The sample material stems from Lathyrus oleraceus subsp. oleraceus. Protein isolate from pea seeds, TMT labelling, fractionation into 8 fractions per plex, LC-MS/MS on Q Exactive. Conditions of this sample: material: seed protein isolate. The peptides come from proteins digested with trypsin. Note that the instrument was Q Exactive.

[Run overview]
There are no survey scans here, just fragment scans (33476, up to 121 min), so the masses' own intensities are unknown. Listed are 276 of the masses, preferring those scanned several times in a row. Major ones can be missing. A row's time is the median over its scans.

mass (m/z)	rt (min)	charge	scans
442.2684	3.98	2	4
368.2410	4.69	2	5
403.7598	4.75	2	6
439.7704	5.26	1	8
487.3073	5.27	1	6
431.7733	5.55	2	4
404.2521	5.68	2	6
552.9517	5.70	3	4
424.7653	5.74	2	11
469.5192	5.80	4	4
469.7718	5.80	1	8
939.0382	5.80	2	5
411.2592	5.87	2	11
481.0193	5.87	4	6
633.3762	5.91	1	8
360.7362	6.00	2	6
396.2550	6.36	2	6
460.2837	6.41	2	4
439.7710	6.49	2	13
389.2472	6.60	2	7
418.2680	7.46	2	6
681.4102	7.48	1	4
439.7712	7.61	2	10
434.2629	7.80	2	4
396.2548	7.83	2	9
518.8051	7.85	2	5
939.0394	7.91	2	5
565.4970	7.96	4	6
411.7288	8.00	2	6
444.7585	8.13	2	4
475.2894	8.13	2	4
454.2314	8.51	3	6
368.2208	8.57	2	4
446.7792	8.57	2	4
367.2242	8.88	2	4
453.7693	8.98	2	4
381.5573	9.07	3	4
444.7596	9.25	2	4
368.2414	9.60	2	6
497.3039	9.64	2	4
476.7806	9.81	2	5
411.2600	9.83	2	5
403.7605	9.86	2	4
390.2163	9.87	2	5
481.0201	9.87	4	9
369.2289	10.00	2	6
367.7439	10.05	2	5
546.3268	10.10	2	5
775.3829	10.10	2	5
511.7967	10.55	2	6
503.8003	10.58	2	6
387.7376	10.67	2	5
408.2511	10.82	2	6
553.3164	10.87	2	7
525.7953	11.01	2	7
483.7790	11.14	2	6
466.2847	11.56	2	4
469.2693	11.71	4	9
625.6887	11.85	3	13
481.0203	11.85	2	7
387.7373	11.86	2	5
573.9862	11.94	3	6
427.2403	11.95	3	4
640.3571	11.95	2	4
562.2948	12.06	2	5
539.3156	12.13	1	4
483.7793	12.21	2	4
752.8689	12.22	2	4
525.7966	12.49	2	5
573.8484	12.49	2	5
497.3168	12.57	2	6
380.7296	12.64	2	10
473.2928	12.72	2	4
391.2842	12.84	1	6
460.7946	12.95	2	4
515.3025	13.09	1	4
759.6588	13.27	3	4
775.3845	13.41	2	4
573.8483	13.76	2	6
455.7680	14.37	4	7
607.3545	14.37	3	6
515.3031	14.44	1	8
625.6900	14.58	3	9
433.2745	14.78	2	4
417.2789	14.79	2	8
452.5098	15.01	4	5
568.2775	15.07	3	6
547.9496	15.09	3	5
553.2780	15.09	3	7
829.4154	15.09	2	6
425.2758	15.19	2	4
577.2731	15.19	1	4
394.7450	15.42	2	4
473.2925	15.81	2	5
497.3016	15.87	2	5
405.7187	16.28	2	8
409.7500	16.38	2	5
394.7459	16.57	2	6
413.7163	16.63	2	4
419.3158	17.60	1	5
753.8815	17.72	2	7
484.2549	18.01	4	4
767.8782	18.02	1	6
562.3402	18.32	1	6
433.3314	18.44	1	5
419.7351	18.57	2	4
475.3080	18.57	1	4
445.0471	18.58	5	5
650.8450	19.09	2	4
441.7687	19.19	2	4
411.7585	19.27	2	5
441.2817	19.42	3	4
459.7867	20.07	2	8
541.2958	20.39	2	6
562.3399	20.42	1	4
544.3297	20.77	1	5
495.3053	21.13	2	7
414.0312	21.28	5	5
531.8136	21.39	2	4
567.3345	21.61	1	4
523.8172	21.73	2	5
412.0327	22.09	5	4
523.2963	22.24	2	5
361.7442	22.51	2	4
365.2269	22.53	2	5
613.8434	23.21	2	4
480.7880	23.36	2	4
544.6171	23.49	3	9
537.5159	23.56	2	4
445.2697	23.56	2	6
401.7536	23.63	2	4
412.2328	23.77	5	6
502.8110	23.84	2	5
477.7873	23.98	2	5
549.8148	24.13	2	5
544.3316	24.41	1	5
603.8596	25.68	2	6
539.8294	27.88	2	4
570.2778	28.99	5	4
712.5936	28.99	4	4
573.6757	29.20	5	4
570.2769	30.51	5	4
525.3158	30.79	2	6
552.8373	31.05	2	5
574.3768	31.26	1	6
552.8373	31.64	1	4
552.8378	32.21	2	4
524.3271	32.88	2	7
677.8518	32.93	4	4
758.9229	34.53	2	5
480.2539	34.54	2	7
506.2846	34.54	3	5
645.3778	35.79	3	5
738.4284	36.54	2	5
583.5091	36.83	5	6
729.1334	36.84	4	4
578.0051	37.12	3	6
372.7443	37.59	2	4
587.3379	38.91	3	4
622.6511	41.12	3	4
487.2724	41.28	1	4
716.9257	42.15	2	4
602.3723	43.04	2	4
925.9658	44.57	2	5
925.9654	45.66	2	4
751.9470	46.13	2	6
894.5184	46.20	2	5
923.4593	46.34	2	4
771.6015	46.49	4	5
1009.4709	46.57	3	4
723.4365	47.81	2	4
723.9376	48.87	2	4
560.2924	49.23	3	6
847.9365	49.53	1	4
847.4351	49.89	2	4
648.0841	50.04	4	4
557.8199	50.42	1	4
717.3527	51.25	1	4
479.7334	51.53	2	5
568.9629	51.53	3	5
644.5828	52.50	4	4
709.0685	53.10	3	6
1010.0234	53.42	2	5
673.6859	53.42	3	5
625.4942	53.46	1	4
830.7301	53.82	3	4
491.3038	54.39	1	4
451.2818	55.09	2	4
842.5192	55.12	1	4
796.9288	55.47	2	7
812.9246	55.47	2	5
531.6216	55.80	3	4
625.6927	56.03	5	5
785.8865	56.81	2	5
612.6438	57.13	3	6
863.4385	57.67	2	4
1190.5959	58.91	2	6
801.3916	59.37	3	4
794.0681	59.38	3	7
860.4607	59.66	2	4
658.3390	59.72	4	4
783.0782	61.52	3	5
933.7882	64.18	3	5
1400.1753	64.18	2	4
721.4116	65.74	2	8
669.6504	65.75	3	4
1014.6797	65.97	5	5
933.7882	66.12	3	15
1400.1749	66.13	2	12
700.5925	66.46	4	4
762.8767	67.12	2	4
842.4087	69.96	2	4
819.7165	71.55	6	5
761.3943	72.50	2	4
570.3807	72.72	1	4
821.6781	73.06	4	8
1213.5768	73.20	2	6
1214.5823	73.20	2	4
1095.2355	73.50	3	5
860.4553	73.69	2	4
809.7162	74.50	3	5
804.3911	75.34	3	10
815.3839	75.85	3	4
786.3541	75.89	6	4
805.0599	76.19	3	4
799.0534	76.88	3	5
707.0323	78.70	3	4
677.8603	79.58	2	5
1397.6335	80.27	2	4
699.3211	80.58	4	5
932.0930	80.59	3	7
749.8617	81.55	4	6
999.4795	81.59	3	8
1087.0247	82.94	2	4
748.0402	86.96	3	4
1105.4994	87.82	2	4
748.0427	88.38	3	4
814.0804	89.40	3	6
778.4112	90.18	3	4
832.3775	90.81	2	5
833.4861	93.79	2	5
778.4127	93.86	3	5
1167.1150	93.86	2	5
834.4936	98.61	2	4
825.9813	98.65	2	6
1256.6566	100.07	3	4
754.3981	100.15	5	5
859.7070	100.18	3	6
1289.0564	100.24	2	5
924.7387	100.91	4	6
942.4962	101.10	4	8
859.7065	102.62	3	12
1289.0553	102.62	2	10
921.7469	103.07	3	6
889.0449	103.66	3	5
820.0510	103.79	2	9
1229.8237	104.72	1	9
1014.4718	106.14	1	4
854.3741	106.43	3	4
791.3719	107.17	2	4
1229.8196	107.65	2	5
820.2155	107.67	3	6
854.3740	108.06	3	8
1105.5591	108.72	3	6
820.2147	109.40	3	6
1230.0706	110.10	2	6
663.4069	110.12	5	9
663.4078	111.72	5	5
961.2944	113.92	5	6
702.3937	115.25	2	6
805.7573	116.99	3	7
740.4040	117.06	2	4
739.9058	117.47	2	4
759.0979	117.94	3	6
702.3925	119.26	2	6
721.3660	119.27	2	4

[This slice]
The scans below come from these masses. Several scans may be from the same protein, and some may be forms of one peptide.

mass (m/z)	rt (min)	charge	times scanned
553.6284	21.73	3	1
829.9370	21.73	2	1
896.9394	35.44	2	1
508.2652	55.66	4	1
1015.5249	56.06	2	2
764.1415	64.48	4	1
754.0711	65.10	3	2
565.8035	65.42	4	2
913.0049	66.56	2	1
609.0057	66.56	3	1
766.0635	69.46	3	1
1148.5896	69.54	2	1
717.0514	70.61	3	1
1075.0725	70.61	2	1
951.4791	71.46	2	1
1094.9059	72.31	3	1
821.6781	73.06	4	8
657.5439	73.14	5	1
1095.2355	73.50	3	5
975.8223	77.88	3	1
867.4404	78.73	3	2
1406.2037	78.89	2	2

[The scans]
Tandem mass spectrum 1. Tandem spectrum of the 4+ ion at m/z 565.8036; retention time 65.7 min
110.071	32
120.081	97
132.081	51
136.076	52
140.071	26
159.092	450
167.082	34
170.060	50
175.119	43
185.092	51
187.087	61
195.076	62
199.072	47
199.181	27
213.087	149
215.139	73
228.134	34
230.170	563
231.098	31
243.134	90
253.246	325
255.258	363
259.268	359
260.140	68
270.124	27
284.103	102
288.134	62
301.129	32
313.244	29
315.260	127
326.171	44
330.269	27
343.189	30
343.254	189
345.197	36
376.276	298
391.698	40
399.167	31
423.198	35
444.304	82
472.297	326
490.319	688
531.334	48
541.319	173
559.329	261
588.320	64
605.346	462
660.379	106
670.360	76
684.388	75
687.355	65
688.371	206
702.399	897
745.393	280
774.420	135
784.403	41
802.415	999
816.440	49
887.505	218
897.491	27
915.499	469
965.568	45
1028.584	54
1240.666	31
Peak assignments: imm W 159.092, internal-PN(deam)-CO 185.092, internal-PN(deam) 213.087, internal-IE-CO 215.139, internal-GGL 228.134, whole tag 230.170, internal-ET 231.098, internal-IE 243.134, internal-TW-CO 260.140, internal-TW-H2O 270.124, internal-TW 288.134, internal-WN 301.129, a1+ 315.260, y4-NH3++ 343.189, b1+ 343.254, y1+ 376.276, a2+ 444.304, b2+ 472.297, y2+ 490.319, a3+ 531.334, b3-H2O+ 541.319, b3+ 559.329, y3-NH3+ 588.320, y3+ 605.346, a4+ 660.379, b4-H2O+ 670.360, y4-H2O+ 684.388, b4+ 688.371, y4+ 702.399, b5+ 745.393, a6+ 774.420, b6-H2O+ 784.403, b6+ 802.415, y5+ 816.440, a7+ 887.505, b7-H2O+ 897.491, b7+ 915.499, b8+ 1028.584, b10-H2O+ 1240.666
Putative peptide: (tmt)-IESEGGLIETWNPN(deam)NK(tmt)
Probability correct: 0.99

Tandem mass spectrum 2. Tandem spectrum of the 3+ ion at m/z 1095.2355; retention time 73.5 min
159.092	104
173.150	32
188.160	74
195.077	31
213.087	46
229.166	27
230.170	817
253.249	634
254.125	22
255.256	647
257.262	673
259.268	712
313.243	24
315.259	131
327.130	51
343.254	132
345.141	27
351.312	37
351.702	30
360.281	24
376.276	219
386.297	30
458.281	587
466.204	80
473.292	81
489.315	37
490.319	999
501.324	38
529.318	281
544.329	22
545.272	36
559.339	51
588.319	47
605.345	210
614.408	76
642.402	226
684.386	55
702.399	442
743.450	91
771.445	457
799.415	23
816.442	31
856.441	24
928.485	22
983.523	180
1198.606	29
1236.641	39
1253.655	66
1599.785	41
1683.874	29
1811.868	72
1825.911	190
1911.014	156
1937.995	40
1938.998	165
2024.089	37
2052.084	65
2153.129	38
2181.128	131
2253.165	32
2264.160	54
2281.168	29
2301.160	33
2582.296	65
Compared with scan 1, the neutral mass is about 1023.50 Da heavier. The peaks in common include scan 1's b1+, y1+, y2+, y3+, y4+ and y5+. Moved by the same mass: scan 1's b6+ to 1825.911 (b15+ here), b7+ to 1938.998 (b16+ here), b8+ to 2052.084 (b17+ here).
Peak assignments: imm W 159.092, internal-PD 213.087, whole tag 230.170, a1+ 315.259, internal-PDN 327.130, b1+ 343.254, y4++ 351.702, y1+ 376.276, b2+ 458.281, y2-NH3+ 473.292, y2+ 490.319, a3+ 501.324, b3+ 529.318, y3-NH3+ 588.319, y3+ 605.345, a4+ 614.408, b4+ 642.402, y4-H2O+ 684.386, y4+ 702.399, a5+ 743.450, b5+ 771.445, y5-NH3+ 799.415, y5+ 816.442, b13++ 856.441, b7+ 983.523, b9-NH3+ 1236.641, b15+ 1825.911, a16+ 1911.014, b16+ 1938.998, a17+ 2024.089, b17+ 2052.084, a18+ 2153.129, b18+ 2181.128, b19-H2O+ 2264.160, y18+ 2301.160, b21+ 2582.296
Putative peptide: (tmt)-LDALEPDNRIESEGGLIETWNPN(deam)NK(tmt)
Probability correct: 0.99

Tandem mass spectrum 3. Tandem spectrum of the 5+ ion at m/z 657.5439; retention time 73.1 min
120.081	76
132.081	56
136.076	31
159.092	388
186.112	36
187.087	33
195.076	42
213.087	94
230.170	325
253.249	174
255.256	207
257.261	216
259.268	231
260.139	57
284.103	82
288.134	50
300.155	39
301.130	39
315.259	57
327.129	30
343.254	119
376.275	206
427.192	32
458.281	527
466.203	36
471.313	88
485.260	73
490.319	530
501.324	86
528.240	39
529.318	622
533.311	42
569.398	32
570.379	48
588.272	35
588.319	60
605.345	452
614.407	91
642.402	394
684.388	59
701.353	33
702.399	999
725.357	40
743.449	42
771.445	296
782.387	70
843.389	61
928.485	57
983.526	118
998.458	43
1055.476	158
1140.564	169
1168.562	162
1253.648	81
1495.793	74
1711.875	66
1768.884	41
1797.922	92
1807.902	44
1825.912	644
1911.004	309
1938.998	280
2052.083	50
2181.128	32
The same neutral mass as scan 2, at another charge and at about the same time. Recurring here: scan 2's b15+, b16+, b17+, b18+, y1+, y2+, y3+ and y4+.
Peak assignments: imm W 159.092, internal-PD 213.087, whole tag 230.170, internal-TW-CO 260.139, internal-TW 288.134, internal-DAL 300.155, internal-WN 301.130, a1+ 315.259, internal-PDN 327.129, b1+ 343.254, y1+ 376.275, b2+ 458.281, y2+ 490.319, a3+ 501.324, b3+ 529.318, y3-NH3+ 588.319, y3+ 605.345, a4+ 614.407, b4+ 642.402, y4-H2O+ 684.388, y4+ 702.399, internal-PDNRIE 725.357, a5+ 743.449, b5+ 771.445, b7+ 983.526, b11+ 1495.793, b13+ 1711.875, b14+ 1768.884, a15+ 1797.922, b15-H2O+ 1807.902, b15+ 1825.912, a16+ 1911.004, b16+ 1938.998, b17+ 2052.083, b18+ 2181.128
Putative peptide: (tmt)-LDALEPDNRIESEGGLIETWNPN(deam)NK(tmt)
Probability correct: 0.98

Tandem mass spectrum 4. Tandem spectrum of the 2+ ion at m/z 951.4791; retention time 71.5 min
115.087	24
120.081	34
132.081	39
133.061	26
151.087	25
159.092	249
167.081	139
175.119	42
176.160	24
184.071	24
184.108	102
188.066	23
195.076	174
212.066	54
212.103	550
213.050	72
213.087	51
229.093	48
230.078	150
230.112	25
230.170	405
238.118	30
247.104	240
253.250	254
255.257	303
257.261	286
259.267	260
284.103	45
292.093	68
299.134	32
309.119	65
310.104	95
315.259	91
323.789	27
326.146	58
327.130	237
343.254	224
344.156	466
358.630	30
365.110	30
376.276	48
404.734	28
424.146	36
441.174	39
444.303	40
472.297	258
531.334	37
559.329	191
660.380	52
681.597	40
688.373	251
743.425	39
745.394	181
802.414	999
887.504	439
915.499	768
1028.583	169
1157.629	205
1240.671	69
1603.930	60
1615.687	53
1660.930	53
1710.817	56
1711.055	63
Compared with scan 1, the neutral mass is about 358.24 Da lighter. The peaks in common include that scan's b1+, b2+, b3+, b4+, b5+, b6+, b7+ and b8+. Shifted by that mass: that scan's y3+ to 247.104 (y2+ here), y4+ to 344.156 (y3+ here).
Peak assignments: y1+ 133.061, imm W 159.092, internal-NP-CO 184.108, internal-NP 212.103, y2-H2O+ 229.093, y2-NH3+ 230.078, whole tag 230.170, y2+ 247.104, a1+ 315.259, y3-H2O+ 326.146, y3-NH3+ 327.130, b1+ 343.254, y3+ 344.156, y4-NH3+ 441.174, a2+ 444.303, b2+ 472.297, a3+ 531.334, b3+ 559.329, a4+ 660.380, b4+ 688.373, b5+ 745.394, b6+ 802.414, a7+ 887.504, b7+ 915.499, b8+ 1028.583, b9+ 1157.629, b10-H2O+ 1240.671
Putative peptide: (tmt)-IESEGGLIETWNPNN
Probability correct: 0.99

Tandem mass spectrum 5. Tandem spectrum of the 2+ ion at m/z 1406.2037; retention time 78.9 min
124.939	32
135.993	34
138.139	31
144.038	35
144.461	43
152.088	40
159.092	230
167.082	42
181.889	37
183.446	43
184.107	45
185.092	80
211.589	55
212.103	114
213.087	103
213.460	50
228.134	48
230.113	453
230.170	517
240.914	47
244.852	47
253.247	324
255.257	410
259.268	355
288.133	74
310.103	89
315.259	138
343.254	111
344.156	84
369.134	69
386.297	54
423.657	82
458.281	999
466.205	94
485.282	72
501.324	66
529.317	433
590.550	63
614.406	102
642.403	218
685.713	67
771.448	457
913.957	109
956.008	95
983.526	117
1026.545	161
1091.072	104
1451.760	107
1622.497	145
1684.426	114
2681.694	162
Against scan 3, this peptide measures about 472.29 Da lighter. The peaks in common include scan 3's b1+, b2+, b3+, b4+, b5+ and b7+. Shifted by that mass: that scan's y4+ to 230.113 (y2+ here).
Peak assignments: imm W 159.092, y2-H2O+ 212.103, y2-NH3+ 213.087, internal-GGL 228.134, y2+ 230.113, whole tag 230.170, internal-TW 288.133, a1+ 315.259, b1+ 343.254, y3+ 344.156, b2+ 458.281, a3+ 501.324, b3+ 529.317, a4+ 614.406, b4+ 642.403, b5+ 771.448, b7+ 983.526, b17++ 1026.545, b18++ 1091.072
Putative peptide: (tmt)-LDALEPDNRIESEGGLIETWNPN
Probability correct: 0.90

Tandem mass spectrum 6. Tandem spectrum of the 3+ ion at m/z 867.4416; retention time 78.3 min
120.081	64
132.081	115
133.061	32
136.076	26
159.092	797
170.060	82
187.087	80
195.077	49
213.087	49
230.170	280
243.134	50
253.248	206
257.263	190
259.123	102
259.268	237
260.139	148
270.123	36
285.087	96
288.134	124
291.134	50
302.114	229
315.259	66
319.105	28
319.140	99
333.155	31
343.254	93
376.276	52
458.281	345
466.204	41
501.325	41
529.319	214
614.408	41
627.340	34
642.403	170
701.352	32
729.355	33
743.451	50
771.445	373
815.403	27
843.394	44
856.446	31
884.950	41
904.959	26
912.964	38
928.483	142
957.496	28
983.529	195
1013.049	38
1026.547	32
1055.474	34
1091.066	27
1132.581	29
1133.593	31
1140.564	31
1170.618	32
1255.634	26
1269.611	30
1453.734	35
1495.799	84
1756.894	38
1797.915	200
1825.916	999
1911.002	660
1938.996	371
Relative to scan 5, this peptide measures about 211.09 Da lighter. Recurring here: scan 5's b1+, b2+, b3+, b4+, b5+, b7+, b17++ and b18++.
Peak assignments: y1+ 133.061, imm W 159.092, internal-PD 213.087, whole tag 230.170, internal-LE 243.134, internal-TW-CO 260.139, internal-TW-H2O 270.123, internal-TW 288.134, y2-NH3+ 302.114, a1+ 315.259, y2+ 319.140, b1+ 343.254, b2+ 458.281, a3+ 501.325, b3+ 529.319, a4+ 614.408, b9++ 627.340, b4+ 642.403, a5+ 743.451, b5+ 771.445, b13++ 856.446, b14++ 884.950, b7+ 983.529, b17++ 1026.547, b18++ 1091.066, b19-H2O++ 1132.581, b11+ 1495.799, a15+ 1797.915, b15+ 1825.916, a16+ 1911.002, b16+ 1938.996
Putative peptide: (tmt)-LDALEPDNRIESEGGLIETWN
Probability correct: 0.99

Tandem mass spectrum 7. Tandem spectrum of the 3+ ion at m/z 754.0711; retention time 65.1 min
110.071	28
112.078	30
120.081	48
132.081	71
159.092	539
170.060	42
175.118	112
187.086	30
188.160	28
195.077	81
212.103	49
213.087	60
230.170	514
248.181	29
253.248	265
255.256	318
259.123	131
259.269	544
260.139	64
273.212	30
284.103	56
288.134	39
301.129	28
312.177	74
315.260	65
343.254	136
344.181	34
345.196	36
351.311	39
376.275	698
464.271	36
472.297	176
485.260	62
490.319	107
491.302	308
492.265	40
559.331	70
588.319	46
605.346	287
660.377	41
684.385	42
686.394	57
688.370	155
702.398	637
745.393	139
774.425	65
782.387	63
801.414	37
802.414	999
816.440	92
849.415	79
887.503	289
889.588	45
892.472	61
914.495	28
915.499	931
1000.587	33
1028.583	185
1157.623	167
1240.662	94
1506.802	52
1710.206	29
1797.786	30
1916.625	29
Same neutral mass as scan 1, at another charge. A modification may sit on another residue here, which would move the fragments between the two sites. Recurring here: scan 1's b5+, b6+, b7+, b8+, y1+, y3+, y4+ and y5+.
Peak assignments: imm W 159.092, internal-NP 212.103, whole tag 230.170, internal-TW-CO 260.139, internal-TW 288.134, internal-WN 301.129, a1+ 315.260, b1+ 343.254, internal-IET 344.181, y1+ 376.275, b2+ 472.297, y2+ 491.302, b3+ 559.331, y3-NH3+ 588.319, y3+ 605.346, a4+ 660.377, y4-H2O+ 684.385, b4+ 688.370, y4+ 702.398, b5+ 745.393, b6+ 802.414, y5+ 816.440, a7+ 887.503, b7+ 915.499, a8+ 1000.587, b8+ 1028.583, b9+ 1157.623, b10-H2O+ 1240.662
Putative peptide: (tmt)-IESEGGLIETWNPNN(deam)K(tmt)
Probability correct: 0.95
Not ruled out: (tmt)-IESEGGLIETWNPN(deam)NK(tmt) (confidence 0.05)
The fragments leave the site open.

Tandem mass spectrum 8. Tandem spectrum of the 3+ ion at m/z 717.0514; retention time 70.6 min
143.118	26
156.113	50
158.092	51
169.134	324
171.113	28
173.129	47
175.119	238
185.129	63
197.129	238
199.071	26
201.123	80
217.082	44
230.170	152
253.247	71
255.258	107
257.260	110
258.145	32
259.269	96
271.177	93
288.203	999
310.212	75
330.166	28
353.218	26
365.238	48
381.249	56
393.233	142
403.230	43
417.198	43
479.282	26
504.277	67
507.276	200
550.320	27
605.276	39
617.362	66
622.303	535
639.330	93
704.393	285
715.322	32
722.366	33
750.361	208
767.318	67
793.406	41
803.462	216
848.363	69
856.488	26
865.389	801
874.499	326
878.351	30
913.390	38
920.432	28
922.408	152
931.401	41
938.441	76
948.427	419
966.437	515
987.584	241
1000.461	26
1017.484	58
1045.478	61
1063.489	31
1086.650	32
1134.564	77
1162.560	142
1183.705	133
Peak assignments: internal-AV-CO 143.118, y1-NH3+ 158.092, internal-PV-CO 169.134, internal-AV 171.113, internal-SL-CO 173.129, y1+ 175.119, internal-IA 185.129, internal-PV 197.129, internal-DT-H2O 199.071, internal-SL 201.123, internal-DT 217.082, whole tag 230.170, internal-AVS 258.145, y2-NH3+ 271.177, y2+ 288.203, internal-PVI 310.212, internal-LTD 330.166, a1+ 365.238, internal-PVIA 381.249, b1+ 393.233, y3+ 403.230, internal-SLTD 417.198, a2+ 479.282, y4+ 504.277, b2+ 507.276, b3-NH3+ 605.276, y5+ 617.362, b3+ 622.303, y6+ 704.393, a4+ 722.366, b4+ 750.361, y7+ 803.462, b5-NH3+ 848.363, y8-H2O+ 856.488, b5+ 865.389, y8+ 874.499, a6+ 938.441, b6-H2O+ 948.427, b6+ 966.437, y9+ 987.584, b7-H2O+ 1045.478, b7+ 1063.489, y10+ 1086.650, a8+ 1134.564, b8+ 1162.560, y11+ 1183.705
Putative peptide: (tmt)-YNDQDTPVIAVSLTDIR
Probability correct: 0.99

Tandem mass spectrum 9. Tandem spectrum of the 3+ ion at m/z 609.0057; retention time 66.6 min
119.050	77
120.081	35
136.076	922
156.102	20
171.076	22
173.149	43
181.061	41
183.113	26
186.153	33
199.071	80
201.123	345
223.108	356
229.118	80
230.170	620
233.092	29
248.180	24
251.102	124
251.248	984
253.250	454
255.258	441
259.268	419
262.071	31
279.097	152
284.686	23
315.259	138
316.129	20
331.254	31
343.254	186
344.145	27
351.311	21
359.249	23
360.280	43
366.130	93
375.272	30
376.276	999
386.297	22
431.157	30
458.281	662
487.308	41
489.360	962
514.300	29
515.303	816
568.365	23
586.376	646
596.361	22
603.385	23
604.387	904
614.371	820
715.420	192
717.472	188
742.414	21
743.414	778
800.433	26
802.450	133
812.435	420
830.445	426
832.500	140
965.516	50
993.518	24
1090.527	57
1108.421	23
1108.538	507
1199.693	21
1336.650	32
Peak assignments: imm Y 136.076, internal-VE-CO 201.123, internal-SY-CO 223.108, internal-VE 229.118, whole tag 230.170, internal-SY-H2O 233.092, internal-SY 251.102, internal-YD 279.097, a1+ 315.259, b1+ 343.254, internal-DID 344.145, y1-NH3+ 359.249, internal-SYD 366.130, y1+ 376.276, b2+ 458.281, a3+ 487.308, y2+ 489.360, b3+ 515.303, y3-H2O+ 586.376, b4-H2O+ 596.361, y3+ 604.387, b4+ 614.371, a5+ 715.420, y4+ 717.472, b5+ 743.414, a6+ 802.450, b6-H2O+ 812.435, b6+ 830.445, y5+ 832.500, a7+ 965.516, b7+ 993.518, b8-H2O+ 1090.527, b8+ 1108.538, b10+ 1336.650
Putative peptide: (tmt)-LDGVESYDIDLK(tmt)
Probability correct: 0.99

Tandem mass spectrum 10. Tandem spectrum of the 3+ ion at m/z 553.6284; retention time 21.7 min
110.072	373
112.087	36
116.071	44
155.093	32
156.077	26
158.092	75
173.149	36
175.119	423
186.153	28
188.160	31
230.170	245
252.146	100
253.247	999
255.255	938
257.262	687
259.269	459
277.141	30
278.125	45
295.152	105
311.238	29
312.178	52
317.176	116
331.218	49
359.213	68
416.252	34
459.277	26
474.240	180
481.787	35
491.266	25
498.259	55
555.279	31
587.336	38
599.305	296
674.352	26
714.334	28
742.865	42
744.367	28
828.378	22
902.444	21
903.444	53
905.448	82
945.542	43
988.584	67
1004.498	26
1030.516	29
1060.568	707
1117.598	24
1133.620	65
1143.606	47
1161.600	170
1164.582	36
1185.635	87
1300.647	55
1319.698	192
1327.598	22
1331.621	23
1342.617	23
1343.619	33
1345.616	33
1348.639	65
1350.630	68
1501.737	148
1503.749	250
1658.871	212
Peak assignments: imm H 110.072, imm R-NH3 112.087, y1-NH3+ 158.092, y1+ 175.119, whole tag 230.170, y2-NH3+ 295.152, y2+ 312.178, a1+ 331.218, b1+ 359.213, b3++ 416.252, b2+ 474.240, y3+ 498.259, internal-DK(tmt)N 587.336, y4+ 599.305, b7++ 674.352, y5+ 714.334, y6+ 828.378, b4+ 945.542, b5+ 1060.568, b6-H2O+ 1143.606, y7+ 1185.635, prec+ 1658.871
Putative peptide: (tmt)-EDK(tmt)NDTWHR
Probability correct: 0.99

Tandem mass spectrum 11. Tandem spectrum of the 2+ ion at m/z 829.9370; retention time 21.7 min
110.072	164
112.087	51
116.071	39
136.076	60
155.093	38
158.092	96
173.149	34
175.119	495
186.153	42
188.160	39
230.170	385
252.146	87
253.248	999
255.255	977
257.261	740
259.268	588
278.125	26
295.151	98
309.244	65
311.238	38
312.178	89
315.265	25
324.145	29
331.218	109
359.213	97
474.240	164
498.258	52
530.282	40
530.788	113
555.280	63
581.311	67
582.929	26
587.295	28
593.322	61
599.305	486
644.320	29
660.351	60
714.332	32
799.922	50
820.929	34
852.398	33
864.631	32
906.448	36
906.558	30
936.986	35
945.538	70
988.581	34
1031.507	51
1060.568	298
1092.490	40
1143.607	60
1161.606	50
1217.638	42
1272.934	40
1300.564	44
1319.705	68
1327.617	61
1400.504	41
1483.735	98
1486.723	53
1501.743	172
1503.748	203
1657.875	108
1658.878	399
The same neutral mass as scan 10, at another charge and at about the same time. The peaks in common include scan 10's b2+, b4+, b5+, y1+, y2+, y3+, y4+ and y5+.
Peak assignments: imm H 110.072, imm R-NH3 112.087, y1-NH3+ 158.092, y1+ 175.119, whole tag 230.170, y2-NH3+ 295.151, y2+ 312.178, a1+ 331.218, b1+ 359.213, b2+ 474.240, y3+ 498.258, b5++ 530.788, b6++ 581.311, y7++ 593.322, y4+ 599.305, y5+ 714.332, prec-H2O++ 820.929, b4+ 945.538, b5+ 1060.568, b6-H2O+ 1143.607, b6+ 1161.606
Putative peptide: (tmt)-EDK(tmt)NDTWHR
Probability correct: 0.99

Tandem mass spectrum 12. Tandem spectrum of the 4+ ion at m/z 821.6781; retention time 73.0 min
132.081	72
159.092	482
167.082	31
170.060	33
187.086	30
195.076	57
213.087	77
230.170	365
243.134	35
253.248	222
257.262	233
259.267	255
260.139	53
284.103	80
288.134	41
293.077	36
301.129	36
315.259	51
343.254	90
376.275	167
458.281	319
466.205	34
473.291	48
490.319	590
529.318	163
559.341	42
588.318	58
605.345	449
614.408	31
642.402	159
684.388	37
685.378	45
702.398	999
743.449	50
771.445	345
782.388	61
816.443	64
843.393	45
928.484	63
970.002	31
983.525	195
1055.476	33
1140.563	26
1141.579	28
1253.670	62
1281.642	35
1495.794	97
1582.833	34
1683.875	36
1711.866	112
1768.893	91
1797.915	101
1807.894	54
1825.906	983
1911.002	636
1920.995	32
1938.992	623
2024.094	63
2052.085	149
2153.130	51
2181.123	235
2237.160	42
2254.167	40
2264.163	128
Same neutral mass as scan 3, at another charge and at about the same time. The peaks in common include scan 3's b15+, b16+, b17+, b18+, y1+, y2+, y3+ and y4+.
Peak assignments: imm W 159.092, internal-PD 213.087, whole tag 230.170, internal-LE 243.134, internal-TW-CO 260.139, internal-TW 288.134, internal-WN 301.129, a1+ 315.259, b1+ 343.254, y1+ 376.275, b2+ 458.281, y2-NH3+ 473.291, y2+ 490.319, b3+ 529.318, y3-NH3+ 588.318, y3+ 605.345, a4+ 614.408, b4+ 642.402, y4-H2O+ 684.388, y4-NH3+ 685.378, y4+ 702.398, a5+ 743.449, b5+ 771.445, y5+ 816.443, b16++ 970.002, b7+ 983.525, b19++ 1141.579, b9+ 1253.670, b11+ 1495.794, b12+ 1582.833, a13+ 1683.875, b13+ 1711.866, b14+ 1768.893, a15+ 1797.915, b15-H2O+ 1807.894, b15+ 1825.906, a16+ 1911.002, b16-H2O+ 1920.995, b16+ 1938.992, a17+ 2024.094, b17+ 2052.085, a18+ 2153.130, b18+ 2181.123, b19-H2O+ 2264.163
Putative peptide: (tmt)-LDALEPDNRIESEGGLIETWNPN(deam)NK(tmt)
Probability correct: 0.99

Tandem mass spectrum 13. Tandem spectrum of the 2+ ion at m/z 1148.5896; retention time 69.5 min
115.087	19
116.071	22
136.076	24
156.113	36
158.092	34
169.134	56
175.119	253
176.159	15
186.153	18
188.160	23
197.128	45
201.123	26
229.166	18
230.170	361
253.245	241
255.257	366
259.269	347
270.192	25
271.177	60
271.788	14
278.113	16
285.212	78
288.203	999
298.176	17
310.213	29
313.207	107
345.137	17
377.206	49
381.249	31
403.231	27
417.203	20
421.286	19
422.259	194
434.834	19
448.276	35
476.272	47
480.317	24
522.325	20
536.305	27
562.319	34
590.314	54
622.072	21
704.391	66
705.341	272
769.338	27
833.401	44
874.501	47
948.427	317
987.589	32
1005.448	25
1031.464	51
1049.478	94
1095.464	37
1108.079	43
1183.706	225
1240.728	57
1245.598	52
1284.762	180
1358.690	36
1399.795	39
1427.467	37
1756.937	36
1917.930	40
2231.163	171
Against scan 8, the neutral mass is about 147.03 Da heavier. Shared peaks include scan 8's y1+, y2+, y3+, y6+, y8+, y9+ and y11+. Moved by the same mass: that scan's b3+ to 769.338 (b4+ here).
Peak assignments: imm Y 136.076, y1-NH3+ 158.092, y1+ 175.119, whole tag 230.170, y2-H2O+ 270.192, y2-NH3+ 271.177, y2+ 288.203, internal-TPV 298.176, internal-PVI 310.213, b1+ 377.206, internal-PVIA 381.249, y3+ 403.231, b2-CH4SO+ 476.272, internal-PVIAV 480.317, b3-CH4SO+ 590.314, y6+ 704.391, b4-CH4SO+ 705.341, b4+ 769.338, b5-CH4SO+ 833.401, y8+ 874.501, b6-CH4SO+ 948.427, y9+ 987.589, b7-CH4SO+ 1049.478, b7-H2O+ 1095.464, y11+ 1183.706, b9-CH4SO+ 1245.598, y12+ 1284.762, b10-CH4SO+ 1358.690, y13+ 1399.795, y16+ 1756.937
Putative peptide: (tmt)-M(ox)YNDQDTPVIAVSLTDIR
Probability correct: 0.99

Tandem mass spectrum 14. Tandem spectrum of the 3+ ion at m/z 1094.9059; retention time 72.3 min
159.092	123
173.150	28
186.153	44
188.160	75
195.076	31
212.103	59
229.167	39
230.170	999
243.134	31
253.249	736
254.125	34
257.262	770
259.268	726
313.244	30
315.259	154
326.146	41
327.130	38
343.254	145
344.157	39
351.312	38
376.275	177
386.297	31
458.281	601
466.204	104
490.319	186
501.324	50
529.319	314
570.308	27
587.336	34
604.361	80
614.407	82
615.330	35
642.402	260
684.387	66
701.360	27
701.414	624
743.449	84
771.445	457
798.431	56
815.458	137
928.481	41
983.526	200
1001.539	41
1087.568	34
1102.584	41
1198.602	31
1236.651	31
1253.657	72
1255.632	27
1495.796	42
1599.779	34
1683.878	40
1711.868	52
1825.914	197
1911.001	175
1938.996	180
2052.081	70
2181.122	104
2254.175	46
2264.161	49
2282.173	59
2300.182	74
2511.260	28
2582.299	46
Against scan 3, this peptide measures about 0.99 Da lighter. Shared peaks include that scan's b11+, b13+, b15+, b16+, b17+, b18+, y1+ and y2+. Moved by the same mass: that scan's y3+ to 604.361, y4+ to 701.414.
Peak assignments: imm W 159.092, internal-NP 212.103, whole tag 230.170, internal-LE 243.134, a1+ 315.259, internal-NPN 326.146, internal-PDN 327.130, b1+ 343.254, y1+ 376.275, b2+ 458.281, y2+ 490.319, a3+ 501.324, b3+ 529.319, y3-NH3+ 587.336, y3+ 604.361, a4+ 614.407, b4+ 642.402, y4-NH3+ 684.387, y4+ 701.414, a5+ 743.449, b5+ 771.445, y5-NH3+ 798.431, y5+ 815.458, b7+ 983.526, y6+ 1001.539, y7+ 1102.584, b9-NH3+ 1236.651, b9+ 1253.657, b11+ 1495.796, a13+ 1683.878, b13+ 1711.868, b15+ 1825.914, a16+ 1911.001, b16+ 1938.996, b17+ 2052.081, b18+ 2181.122, a19+ 2254.175, b19-H2O+ 2264.161, b19+ 2282.173, y18+ 2300.182, b21+ 2582.299
Putative peptide: (tmt)-LDALEPDNRIESEGGLIETWNPNNK(tmt)
Probability correct: 0.99

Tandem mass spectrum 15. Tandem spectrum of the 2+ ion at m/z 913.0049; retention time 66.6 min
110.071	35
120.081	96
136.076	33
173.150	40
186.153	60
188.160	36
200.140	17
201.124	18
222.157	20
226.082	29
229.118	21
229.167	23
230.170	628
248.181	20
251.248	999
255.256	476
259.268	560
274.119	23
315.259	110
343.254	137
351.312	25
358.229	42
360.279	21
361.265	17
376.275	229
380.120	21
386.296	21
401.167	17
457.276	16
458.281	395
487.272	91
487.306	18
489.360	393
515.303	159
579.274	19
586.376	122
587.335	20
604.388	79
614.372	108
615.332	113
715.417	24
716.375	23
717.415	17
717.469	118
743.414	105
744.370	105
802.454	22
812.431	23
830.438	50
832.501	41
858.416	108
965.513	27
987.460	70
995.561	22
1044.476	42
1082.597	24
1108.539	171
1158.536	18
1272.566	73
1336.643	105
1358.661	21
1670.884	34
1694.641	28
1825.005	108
Same neutral mass as scan 9, at another charge and at about the same time. Shared peaks include that scan's b6+, b8+, b10+, y1+, y2+, y3+, y4+ and y5+.
Peak assignments: imm Y 136.076, whole tag 230.170, a1+ 315.259, b1+ 343.254, y1+ 376.275, internal-DGVE 401.167, b2+ 458.281, a3+ 487.306, y2+ 489.360, b3+ 515.303, y3-H2O+ 586.376, y3+ 604.388, b4+ 614.372, a5+ 715.417, y4+ 717.469, b5+ 743.414, a6+ 802.454, b6-H2O+ 812.431, b6+ 830.438, y5+ 832.501, y6+ 995.561, y7+ 1082.597, b8+ 1108.539, b10+ 1336.643, prec+ 1825.005
Putative peptide: (tmt)-LDGVESYDIDLK(tmt)
Probability correct: 0.99

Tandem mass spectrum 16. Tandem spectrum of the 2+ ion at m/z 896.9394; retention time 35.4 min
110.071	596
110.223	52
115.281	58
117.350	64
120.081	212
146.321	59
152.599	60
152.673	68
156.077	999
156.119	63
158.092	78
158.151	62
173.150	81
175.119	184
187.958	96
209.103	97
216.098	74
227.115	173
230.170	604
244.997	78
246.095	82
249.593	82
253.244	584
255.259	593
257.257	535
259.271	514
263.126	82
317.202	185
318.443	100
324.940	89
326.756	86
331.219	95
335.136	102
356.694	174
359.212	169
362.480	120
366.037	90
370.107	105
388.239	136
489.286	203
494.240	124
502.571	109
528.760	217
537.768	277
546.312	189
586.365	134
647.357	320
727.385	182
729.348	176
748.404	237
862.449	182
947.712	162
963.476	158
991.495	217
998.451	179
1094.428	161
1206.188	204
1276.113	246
Peak assignments: imm H 110.071, imm F 120.081, y1+ 156.077, y2-H2O+ 209.103, y2+ 227.115, whole tag 230.170, b1+ 317.202, b2+ 388.239, b3+ 489.286, b4+ 546.312, b5+ 647.357, b6+ 748.404, b7+ 862.449, b8+ 991.495
Putative peptide: (tmt)-SATGTTNETAAFANAH
Probability correct: 0.99

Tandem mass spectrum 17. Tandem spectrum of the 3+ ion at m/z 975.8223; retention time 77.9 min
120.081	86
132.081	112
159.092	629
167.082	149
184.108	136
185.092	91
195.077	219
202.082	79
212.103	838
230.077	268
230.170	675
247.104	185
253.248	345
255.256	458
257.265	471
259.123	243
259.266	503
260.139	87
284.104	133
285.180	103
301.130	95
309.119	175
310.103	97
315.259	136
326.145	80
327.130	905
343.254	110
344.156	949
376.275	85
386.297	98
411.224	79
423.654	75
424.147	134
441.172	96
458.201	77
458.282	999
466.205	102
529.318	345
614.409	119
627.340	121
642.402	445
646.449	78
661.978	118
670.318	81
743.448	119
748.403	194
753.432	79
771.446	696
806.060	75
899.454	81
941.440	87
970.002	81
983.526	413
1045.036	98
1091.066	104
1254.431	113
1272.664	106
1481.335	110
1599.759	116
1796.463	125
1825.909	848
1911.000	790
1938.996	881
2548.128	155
Relative to scan 5, this peptide measures about 114.05 Da heavier. Recurring here: that scan's b1+, b2+, b3+, b4+, b5+, b7+ and b18++. Shifted by that mass: that scan's y2+ to 344.156 (y3+ here), y3+ to 458.201 (y4+ here).
Peak assignments: imm W 159.092, internal-NP-CO 184.108, internal-NP 212.103, y2-NH3+ 230.077, whole tag 230.170, y2+ 247.104, internal-WN 301.130, a1+ 315.259, y3-H2O+ 326.145, y3-NH3+ 327.130, b1+ 343.254, y3+ 344.156, internal-ALEP 411.224, y4-NH3+ 441.172, y4+ 458.201, b2+ 458.282, b3+ 529.318, a4+ 614.409, b9++ 627.340, b4+ 642.402, a5+ 743.448, b11++ 748.403, b5-H2O+ 753.432, b5+ 771.446, b16++ 970.002, b7+ 983.526, b18++ 1091.066, b15+ 1825.909, a16+ 1911.000, b16+ 1938.996
Putative peptide: (tmt)-LDALEPDNRIESEGGLIETWNPNN
Probability correct: 0.99

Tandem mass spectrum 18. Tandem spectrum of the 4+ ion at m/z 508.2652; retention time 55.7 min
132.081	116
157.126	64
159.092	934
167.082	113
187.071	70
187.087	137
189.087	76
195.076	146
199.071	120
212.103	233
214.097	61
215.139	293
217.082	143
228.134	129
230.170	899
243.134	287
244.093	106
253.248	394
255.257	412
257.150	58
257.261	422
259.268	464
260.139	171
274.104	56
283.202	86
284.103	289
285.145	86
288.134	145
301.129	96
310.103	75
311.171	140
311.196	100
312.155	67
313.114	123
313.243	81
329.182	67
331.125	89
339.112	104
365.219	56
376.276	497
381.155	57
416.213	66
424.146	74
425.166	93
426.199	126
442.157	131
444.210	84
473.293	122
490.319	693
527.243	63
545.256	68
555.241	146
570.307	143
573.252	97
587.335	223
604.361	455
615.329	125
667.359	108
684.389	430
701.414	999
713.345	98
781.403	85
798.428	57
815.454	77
Relative to scan 14, the neutral mass is about 1252.66 Da lighter. The peaks in common include scan 14's y1+, y2+, y3+, y4+ and y5+. Moved by the same mass: that scan's b11+ to 243.134 (b2+ here), b15+ to 573.252 (b6+ here).
Peak assignments: imm W 159.092, internal-EG 187.071, internal-ES-CO 189.087, internal-ES-H2O 199.071, internal-NP 212.103, a2+ 215.139, internal-ES 217.082, internal-GGL 228.134, whole tag 230.170, b2+ 243.134, internal-EGG 244.093, internal-TW-CO 260.139, internal-SEG 274.104, internal-TW 288.134, internal-WN 301.129, b3-H2O+ 312.155, internal-SEGG 331.125, y1+ 376.276, y2-NH3+ 473.293, y2+ 490.319, a6+ 545.256, b6-H2O+ 555.241, b6+ 573.252, y3-NH3+ 587.335, y3+ 604.361, y4-NH3+ 684.389, y4+ 701.414, b8-H2O+ 781.403, y5-NH3+ 798.428, y5+ 815.454
Putative peptide: IESEGGLIETWNPNNK(tmt)
Probability correct: 0.90

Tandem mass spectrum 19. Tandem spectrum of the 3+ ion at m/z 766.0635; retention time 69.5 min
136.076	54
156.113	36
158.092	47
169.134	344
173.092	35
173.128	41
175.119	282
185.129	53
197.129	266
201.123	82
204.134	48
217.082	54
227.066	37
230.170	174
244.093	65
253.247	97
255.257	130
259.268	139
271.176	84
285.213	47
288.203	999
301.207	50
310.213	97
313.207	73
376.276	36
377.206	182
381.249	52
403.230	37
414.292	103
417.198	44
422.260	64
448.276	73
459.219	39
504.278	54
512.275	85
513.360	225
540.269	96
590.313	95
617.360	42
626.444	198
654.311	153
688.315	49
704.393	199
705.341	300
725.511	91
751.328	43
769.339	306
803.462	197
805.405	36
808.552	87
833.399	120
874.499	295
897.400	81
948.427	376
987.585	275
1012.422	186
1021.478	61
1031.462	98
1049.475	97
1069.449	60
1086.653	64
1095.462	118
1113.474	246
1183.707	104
The same neutral mass as scan 13, at another charge and at about the same time. The peaks in common include scan 13's b4+, y1+, y2+, y3+, y6+, y8+, y9+ and y11+.
Peak assignments: imm Y 136.076, y1-NH3+ 158.092, internal-PV-CO 169.134, internal-SL-CO 173.128, y1+ 175.119, internal-IA 185.129, internal-PV 197.129, internal-SL 201.123, internal-DT 217.082, whole tag 230.170, internal-DQ 244.093, y2-NH3+ 271.176, y2+ 288.203, internal-PVI 310.213, b1+ 377.206, internal-PVIA 381.249, y3+ 403.230, internal-SLTD 417.198, y4+ 504.278, a2+ 512.275, b2+ 540.269, b3-CH4SO+ 590.313, y5+ 617.360, b3+ 654.311, y6+ 704.393, b4-CH4SO+ 705.341, b4-H2O+ 751.328, b4+ 769.339, y7+ 803.462, b5-CH4SO+ 833.399, y8+ 874.499, b5+ 897.400, b6-CH4SO+ 948.427, y9+ 987.585, b6+ 1012.422, b7-CH4SO+ 1049.475, y10+ 1086.653, b7-H2O+ 1095.462, b7+ 1113.474, y11+ 1183.707
Putative peptide: (tmt)-M(ox)YNDQDTPVIAVSLTDIR
Probability correct: 0.99

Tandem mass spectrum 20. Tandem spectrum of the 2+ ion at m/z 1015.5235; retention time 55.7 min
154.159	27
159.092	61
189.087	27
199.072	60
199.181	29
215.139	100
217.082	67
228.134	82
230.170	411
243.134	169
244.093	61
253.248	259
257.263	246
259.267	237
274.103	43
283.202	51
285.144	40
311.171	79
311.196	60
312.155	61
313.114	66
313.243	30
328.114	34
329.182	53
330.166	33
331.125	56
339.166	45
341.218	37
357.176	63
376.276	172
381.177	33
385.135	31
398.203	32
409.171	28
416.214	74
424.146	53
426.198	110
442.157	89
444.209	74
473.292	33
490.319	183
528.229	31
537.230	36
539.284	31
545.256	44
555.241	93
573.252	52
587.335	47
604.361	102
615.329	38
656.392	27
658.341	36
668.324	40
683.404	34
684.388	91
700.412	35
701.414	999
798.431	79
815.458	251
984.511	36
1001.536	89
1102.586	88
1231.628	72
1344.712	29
Same neutral mass as scan 18, at another charge and at about the same time. Shared peaks include that scan's b2+, b6+, y1+, y2+, y3+, y4+ and y5+.
Peak assignments: imm W 159.092, internal-ES-CO 189.087, internal-ES-H2O 199.072, a2+ 215.139, internal-ES 217.082, internal-GGL 228.134, whole tag 230.170, b2+ 243.134, internal-EGG 244.093, internal-SEG 274.103, b3-H2O+ 312.155, b3+ 330.166, internal-SEGG 331.125, internal-GGLI 341.218, internal-EGGL 357.176, y1+ 376.276, y2-NH3+ 473.292, y2+ 490.319, a6+ 545.256, b6-H2O+ 555.241, b6+ 573.252, y3-NH3+ 587.335, y3+ 604.361, b7-H2O+ 668.324, y4-H2O+ 683.404, y4-NH3+ 684.388, y4+ 701.414, y5-NH3+ 798.431, y5+ 815.458, y6-NH3+ 984.511, y6+ 1001.536, y7+ 1102.586, y8+ 1231.628, y9+ 1344.712
Putative peptide: IESEGGLIETWNPNNK(tmt)
Probability correct: 0.99

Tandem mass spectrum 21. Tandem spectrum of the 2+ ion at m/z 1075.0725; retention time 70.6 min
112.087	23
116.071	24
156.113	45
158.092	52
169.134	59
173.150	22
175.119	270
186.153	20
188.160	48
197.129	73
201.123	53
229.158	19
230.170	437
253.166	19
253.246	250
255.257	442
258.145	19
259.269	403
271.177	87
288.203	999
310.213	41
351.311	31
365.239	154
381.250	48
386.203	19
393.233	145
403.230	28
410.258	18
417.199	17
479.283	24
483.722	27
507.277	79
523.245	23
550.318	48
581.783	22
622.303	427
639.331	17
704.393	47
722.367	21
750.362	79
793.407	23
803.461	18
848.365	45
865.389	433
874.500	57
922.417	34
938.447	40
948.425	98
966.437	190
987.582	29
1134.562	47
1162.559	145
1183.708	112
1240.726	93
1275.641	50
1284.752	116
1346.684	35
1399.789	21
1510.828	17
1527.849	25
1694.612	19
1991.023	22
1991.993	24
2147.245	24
The same neutral mass as scan 8, in a different charge state and at about the same time. Shared peaks include scan 8's y1+, y2+, y3+, y6+, y7+, y8+, y9+ and y11+.
Peak assignments: imm R-NH3 112.087, y1-NH3+ 158.092, internal-PV-CO 169.134, y1+ 175.119, internal-PV 197.129, internal-SL 201.123, whole tag 230.170, internal-AVS 258.145, y2-NH3+ 271.177, y2+ 288.203, internal-PVI 310.213, a1+ 365.239, internal-PVIA 381.250, y3-NH3+ 386.203, b1+ 393.233, y3+ 403.230, internal-SLTD 417.199, a2+ 479.283, b2+ 507.277, b3+ 622.303, y6+ 704.393, a4+ 722.367, b4+ 750.362, y7+ 803.461, b5-NH3+ 848.365, b5+ 865.389, y8+ 874.500, a6+ 938.447, b6-H2O+ 948.425, b6+ 966.437, y9+ 987.582, a8+ 1134.562, b8+ 1162.559, y11+ 1183.708, b9+ 1275.641, y12+ 1284.752, b10+ 1346.684, y13+ 1399.789, y14+ 1527.849
Putative peptide: (tmt)-YNDQDTPVIAVSLTDIR
Probability correct: 0.99

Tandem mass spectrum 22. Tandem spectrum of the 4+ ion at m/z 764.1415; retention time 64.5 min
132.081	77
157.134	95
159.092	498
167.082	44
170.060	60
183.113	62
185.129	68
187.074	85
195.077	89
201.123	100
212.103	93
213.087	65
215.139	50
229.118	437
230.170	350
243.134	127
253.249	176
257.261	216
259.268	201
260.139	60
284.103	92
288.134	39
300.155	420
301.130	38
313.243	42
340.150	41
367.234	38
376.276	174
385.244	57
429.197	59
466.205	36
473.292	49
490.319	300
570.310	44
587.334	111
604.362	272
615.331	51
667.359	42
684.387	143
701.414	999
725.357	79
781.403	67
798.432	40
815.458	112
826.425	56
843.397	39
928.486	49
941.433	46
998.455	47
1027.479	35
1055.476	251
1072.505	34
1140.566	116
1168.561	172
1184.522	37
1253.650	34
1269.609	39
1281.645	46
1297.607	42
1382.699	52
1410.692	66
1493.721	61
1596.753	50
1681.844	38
Relative to scan 14, this peptide measures about 229.16 Da lighter. Shared peaks include scan 14's y1+, y2+, y3+, y4+ and y5+. Moved by the same mass: that scan's b2+ to 229.118, b3+ to 300.155, b15+ to 1596.753.
Peak assignments: internal-AL-CO 157.134, imm W 159.092, internal-AL 185.129, a2+ 201.123, internal-NP 212.103, internal-PD 213.087, internal-LE-CO 215.139, b2+ 229.118, whole tag 230.170, internal-LE 243.134, internal-TW-CO 260.139, internal-TW 288.134, b3+ 300.155, internal-WN 301.130, y1+ 376.276, internal-DALE 429.197, y2-NH3+ 473.292, y2+ 490.319, y3-NH3+ 587.334, y3+ 604.362, y4-NH3+ 684.387, y4+ 701.414, internal-PDNRIE 725.357, y5-NH3+ 798.432, y5+ 815.458, b21-NH3++ 1168.561, b15+ 1596.753
Putative peptide: LDALEPDNRIESEGGLIETWNPNNK(tmt)
Probability correct: 0.90

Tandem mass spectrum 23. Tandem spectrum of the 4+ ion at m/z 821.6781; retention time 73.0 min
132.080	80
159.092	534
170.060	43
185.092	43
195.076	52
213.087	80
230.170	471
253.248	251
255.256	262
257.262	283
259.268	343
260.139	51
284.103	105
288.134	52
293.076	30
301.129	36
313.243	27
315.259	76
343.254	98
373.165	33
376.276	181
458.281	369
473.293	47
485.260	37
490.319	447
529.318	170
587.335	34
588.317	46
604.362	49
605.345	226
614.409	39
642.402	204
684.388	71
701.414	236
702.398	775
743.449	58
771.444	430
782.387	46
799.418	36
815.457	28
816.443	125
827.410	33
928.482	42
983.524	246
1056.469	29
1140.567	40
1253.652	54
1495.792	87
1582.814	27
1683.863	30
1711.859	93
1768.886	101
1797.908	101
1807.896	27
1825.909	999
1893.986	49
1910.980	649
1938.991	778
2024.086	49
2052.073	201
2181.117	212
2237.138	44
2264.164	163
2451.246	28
Same precursor as scan 12 and at about the same time. The peaks in common include that scan's b16+, b17+, b18+, y1+, y2+, y3+, y4+ and y5+.
Peak assignments: imm W 159.092, internal-PD-CO 185.092, internal-PD 213.087, whole tag 230.170, internal-TW-CO 260.139, internal-TW 288.134, internal-WN 301.129, a1+ 315.259, b1+ 343.254, y1+ 376.276, b2+ 458.281, y2-NH3+ 473.293, y2+ 490.319, b3+ 529.318, y3-H2O+ 587.335, y3-NH3+ 588.317, y3+ 605.345, a4+ 614.409, b4+ 642.402, y4-H2O+ 684.388, y4+ 702.398, a5+ 743.449, b5+ 771.444, y5-NH3+ 799.418, y5+ 816.443, b7+ 983.524, b11+ 1495.792, b12+ 1582.814, y13-H2O+ 1683.863, b13+ 1711.859, b14+ 1768.886, a15+ 1797.908, b15-H2O+ 1807.896, b15+ 1825.909, b16+ 1938.991, a17+ 2024.086, b17+ 2052.073, b18+ 2181.117, b19-H2O+ 2264.164
Putative peptide: (tmt)-LDALEPDNRIESEGGLIETWNPN(deam)NK(tmt)
Probability correct: 0.98

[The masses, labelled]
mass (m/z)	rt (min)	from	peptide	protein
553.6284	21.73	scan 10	(tmt)-EDK(tmt)NDTWHR	SHSP domain-containing protein (A0A9D4Y754)
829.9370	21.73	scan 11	(tmt)-EDK(tmt)NDTWHR	SHSP domain-containing protein (A0A9D4Y754)
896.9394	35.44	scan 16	(tmt)-SATGTTNETAAFANAH	SHSP domain-containing protein (A0A9D4Y754)
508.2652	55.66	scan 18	IESEGGLIETWNPNNK(tmt)	LEGA (or a close relative)
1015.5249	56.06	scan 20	IESEGGLIETWNPNNK(tmt)	LEGA (or a close relative)
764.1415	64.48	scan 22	LDALEPDNRIESEGGLIETWNPNNK(tmt)	LEGA
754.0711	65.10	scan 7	(tmt)-IESEGGLIETWNPNN(deam)K(tmt) (site uncertain)	LEGA (or a close relative)
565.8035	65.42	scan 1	(tmt)-IESEGGLIETWNPN(deam)NK(tmt)	LEGA (or a close relative)
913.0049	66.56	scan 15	(tmt)-LDGVESYDIDLK(tmt)	HMA domain-containing protein (A0A9D4WDN4)
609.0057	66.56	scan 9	(tmt)-LDGVESYDIDLK(tmt)	HMA domain-containing protein (A0A9D4WDN4)
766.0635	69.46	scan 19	(tmt)-M(ox)YNDQDTPVIAVSLTDIR	LEGA (or a close relative)
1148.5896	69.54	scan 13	(tmt)-M(ox)YNDQDTPVIAVSLTDIR	LEGA (or a close relative)
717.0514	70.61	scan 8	(tmt)-YNDQDTPVIAVSLTDIR	LEGA (or a close relative)
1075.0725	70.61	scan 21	(tmt)-YNDQDTPVIAVSLTDIR	LEGA (or a close relative)
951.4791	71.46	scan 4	(tmt)-IESEGGLIETWNPNN	LEGA (or a close relative)
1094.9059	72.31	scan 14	(tmt)-LDALEPDNRIESEGGLIETWNPNNK(tmt)	LEGA
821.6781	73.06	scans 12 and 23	(tmt)-LDALEPDNRIESEGGLIETWNPN(deam)NK(tmt)	LEGA
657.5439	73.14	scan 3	(tmt)-LDALEPDNRIESEGGLIETWNPN(deam)NK(tmt)	LEGA
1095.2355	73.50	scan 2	(tmt)-LDALEPDNRIESEGGLIETWNPN(deam)NK(tmt)	LEGA
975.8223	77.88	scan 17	(tmt)-LDALEPDNRIESEGGLIETWNPNN	LEGA
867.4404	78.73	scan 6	(tmt)-LDALEPDNRIESEGGLIETWN	LEGA
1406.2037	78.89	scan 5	(tmt)-LDALEPDNRIESEGGLIETWNPN	LEGA

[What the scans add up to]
- Scans 1, 2, 3, 4, 5, 6, 7, 8, 12, 13, 14, 17, 18, 19, 20, 21, 22 and 23: 8 peptides of Legumin A (LEGA, P02857). These scans cover residues 36-60 and 151-168 of its 517 residues. 4 of the peptides could also come from a close relative.
- Scans 10, 11 and 16: 2 peptides of SHSP domain-containing protein (KIW84_021205, A0A9D4Y754). These scans cover residues 54-69 and 114-122 of its 175 residues.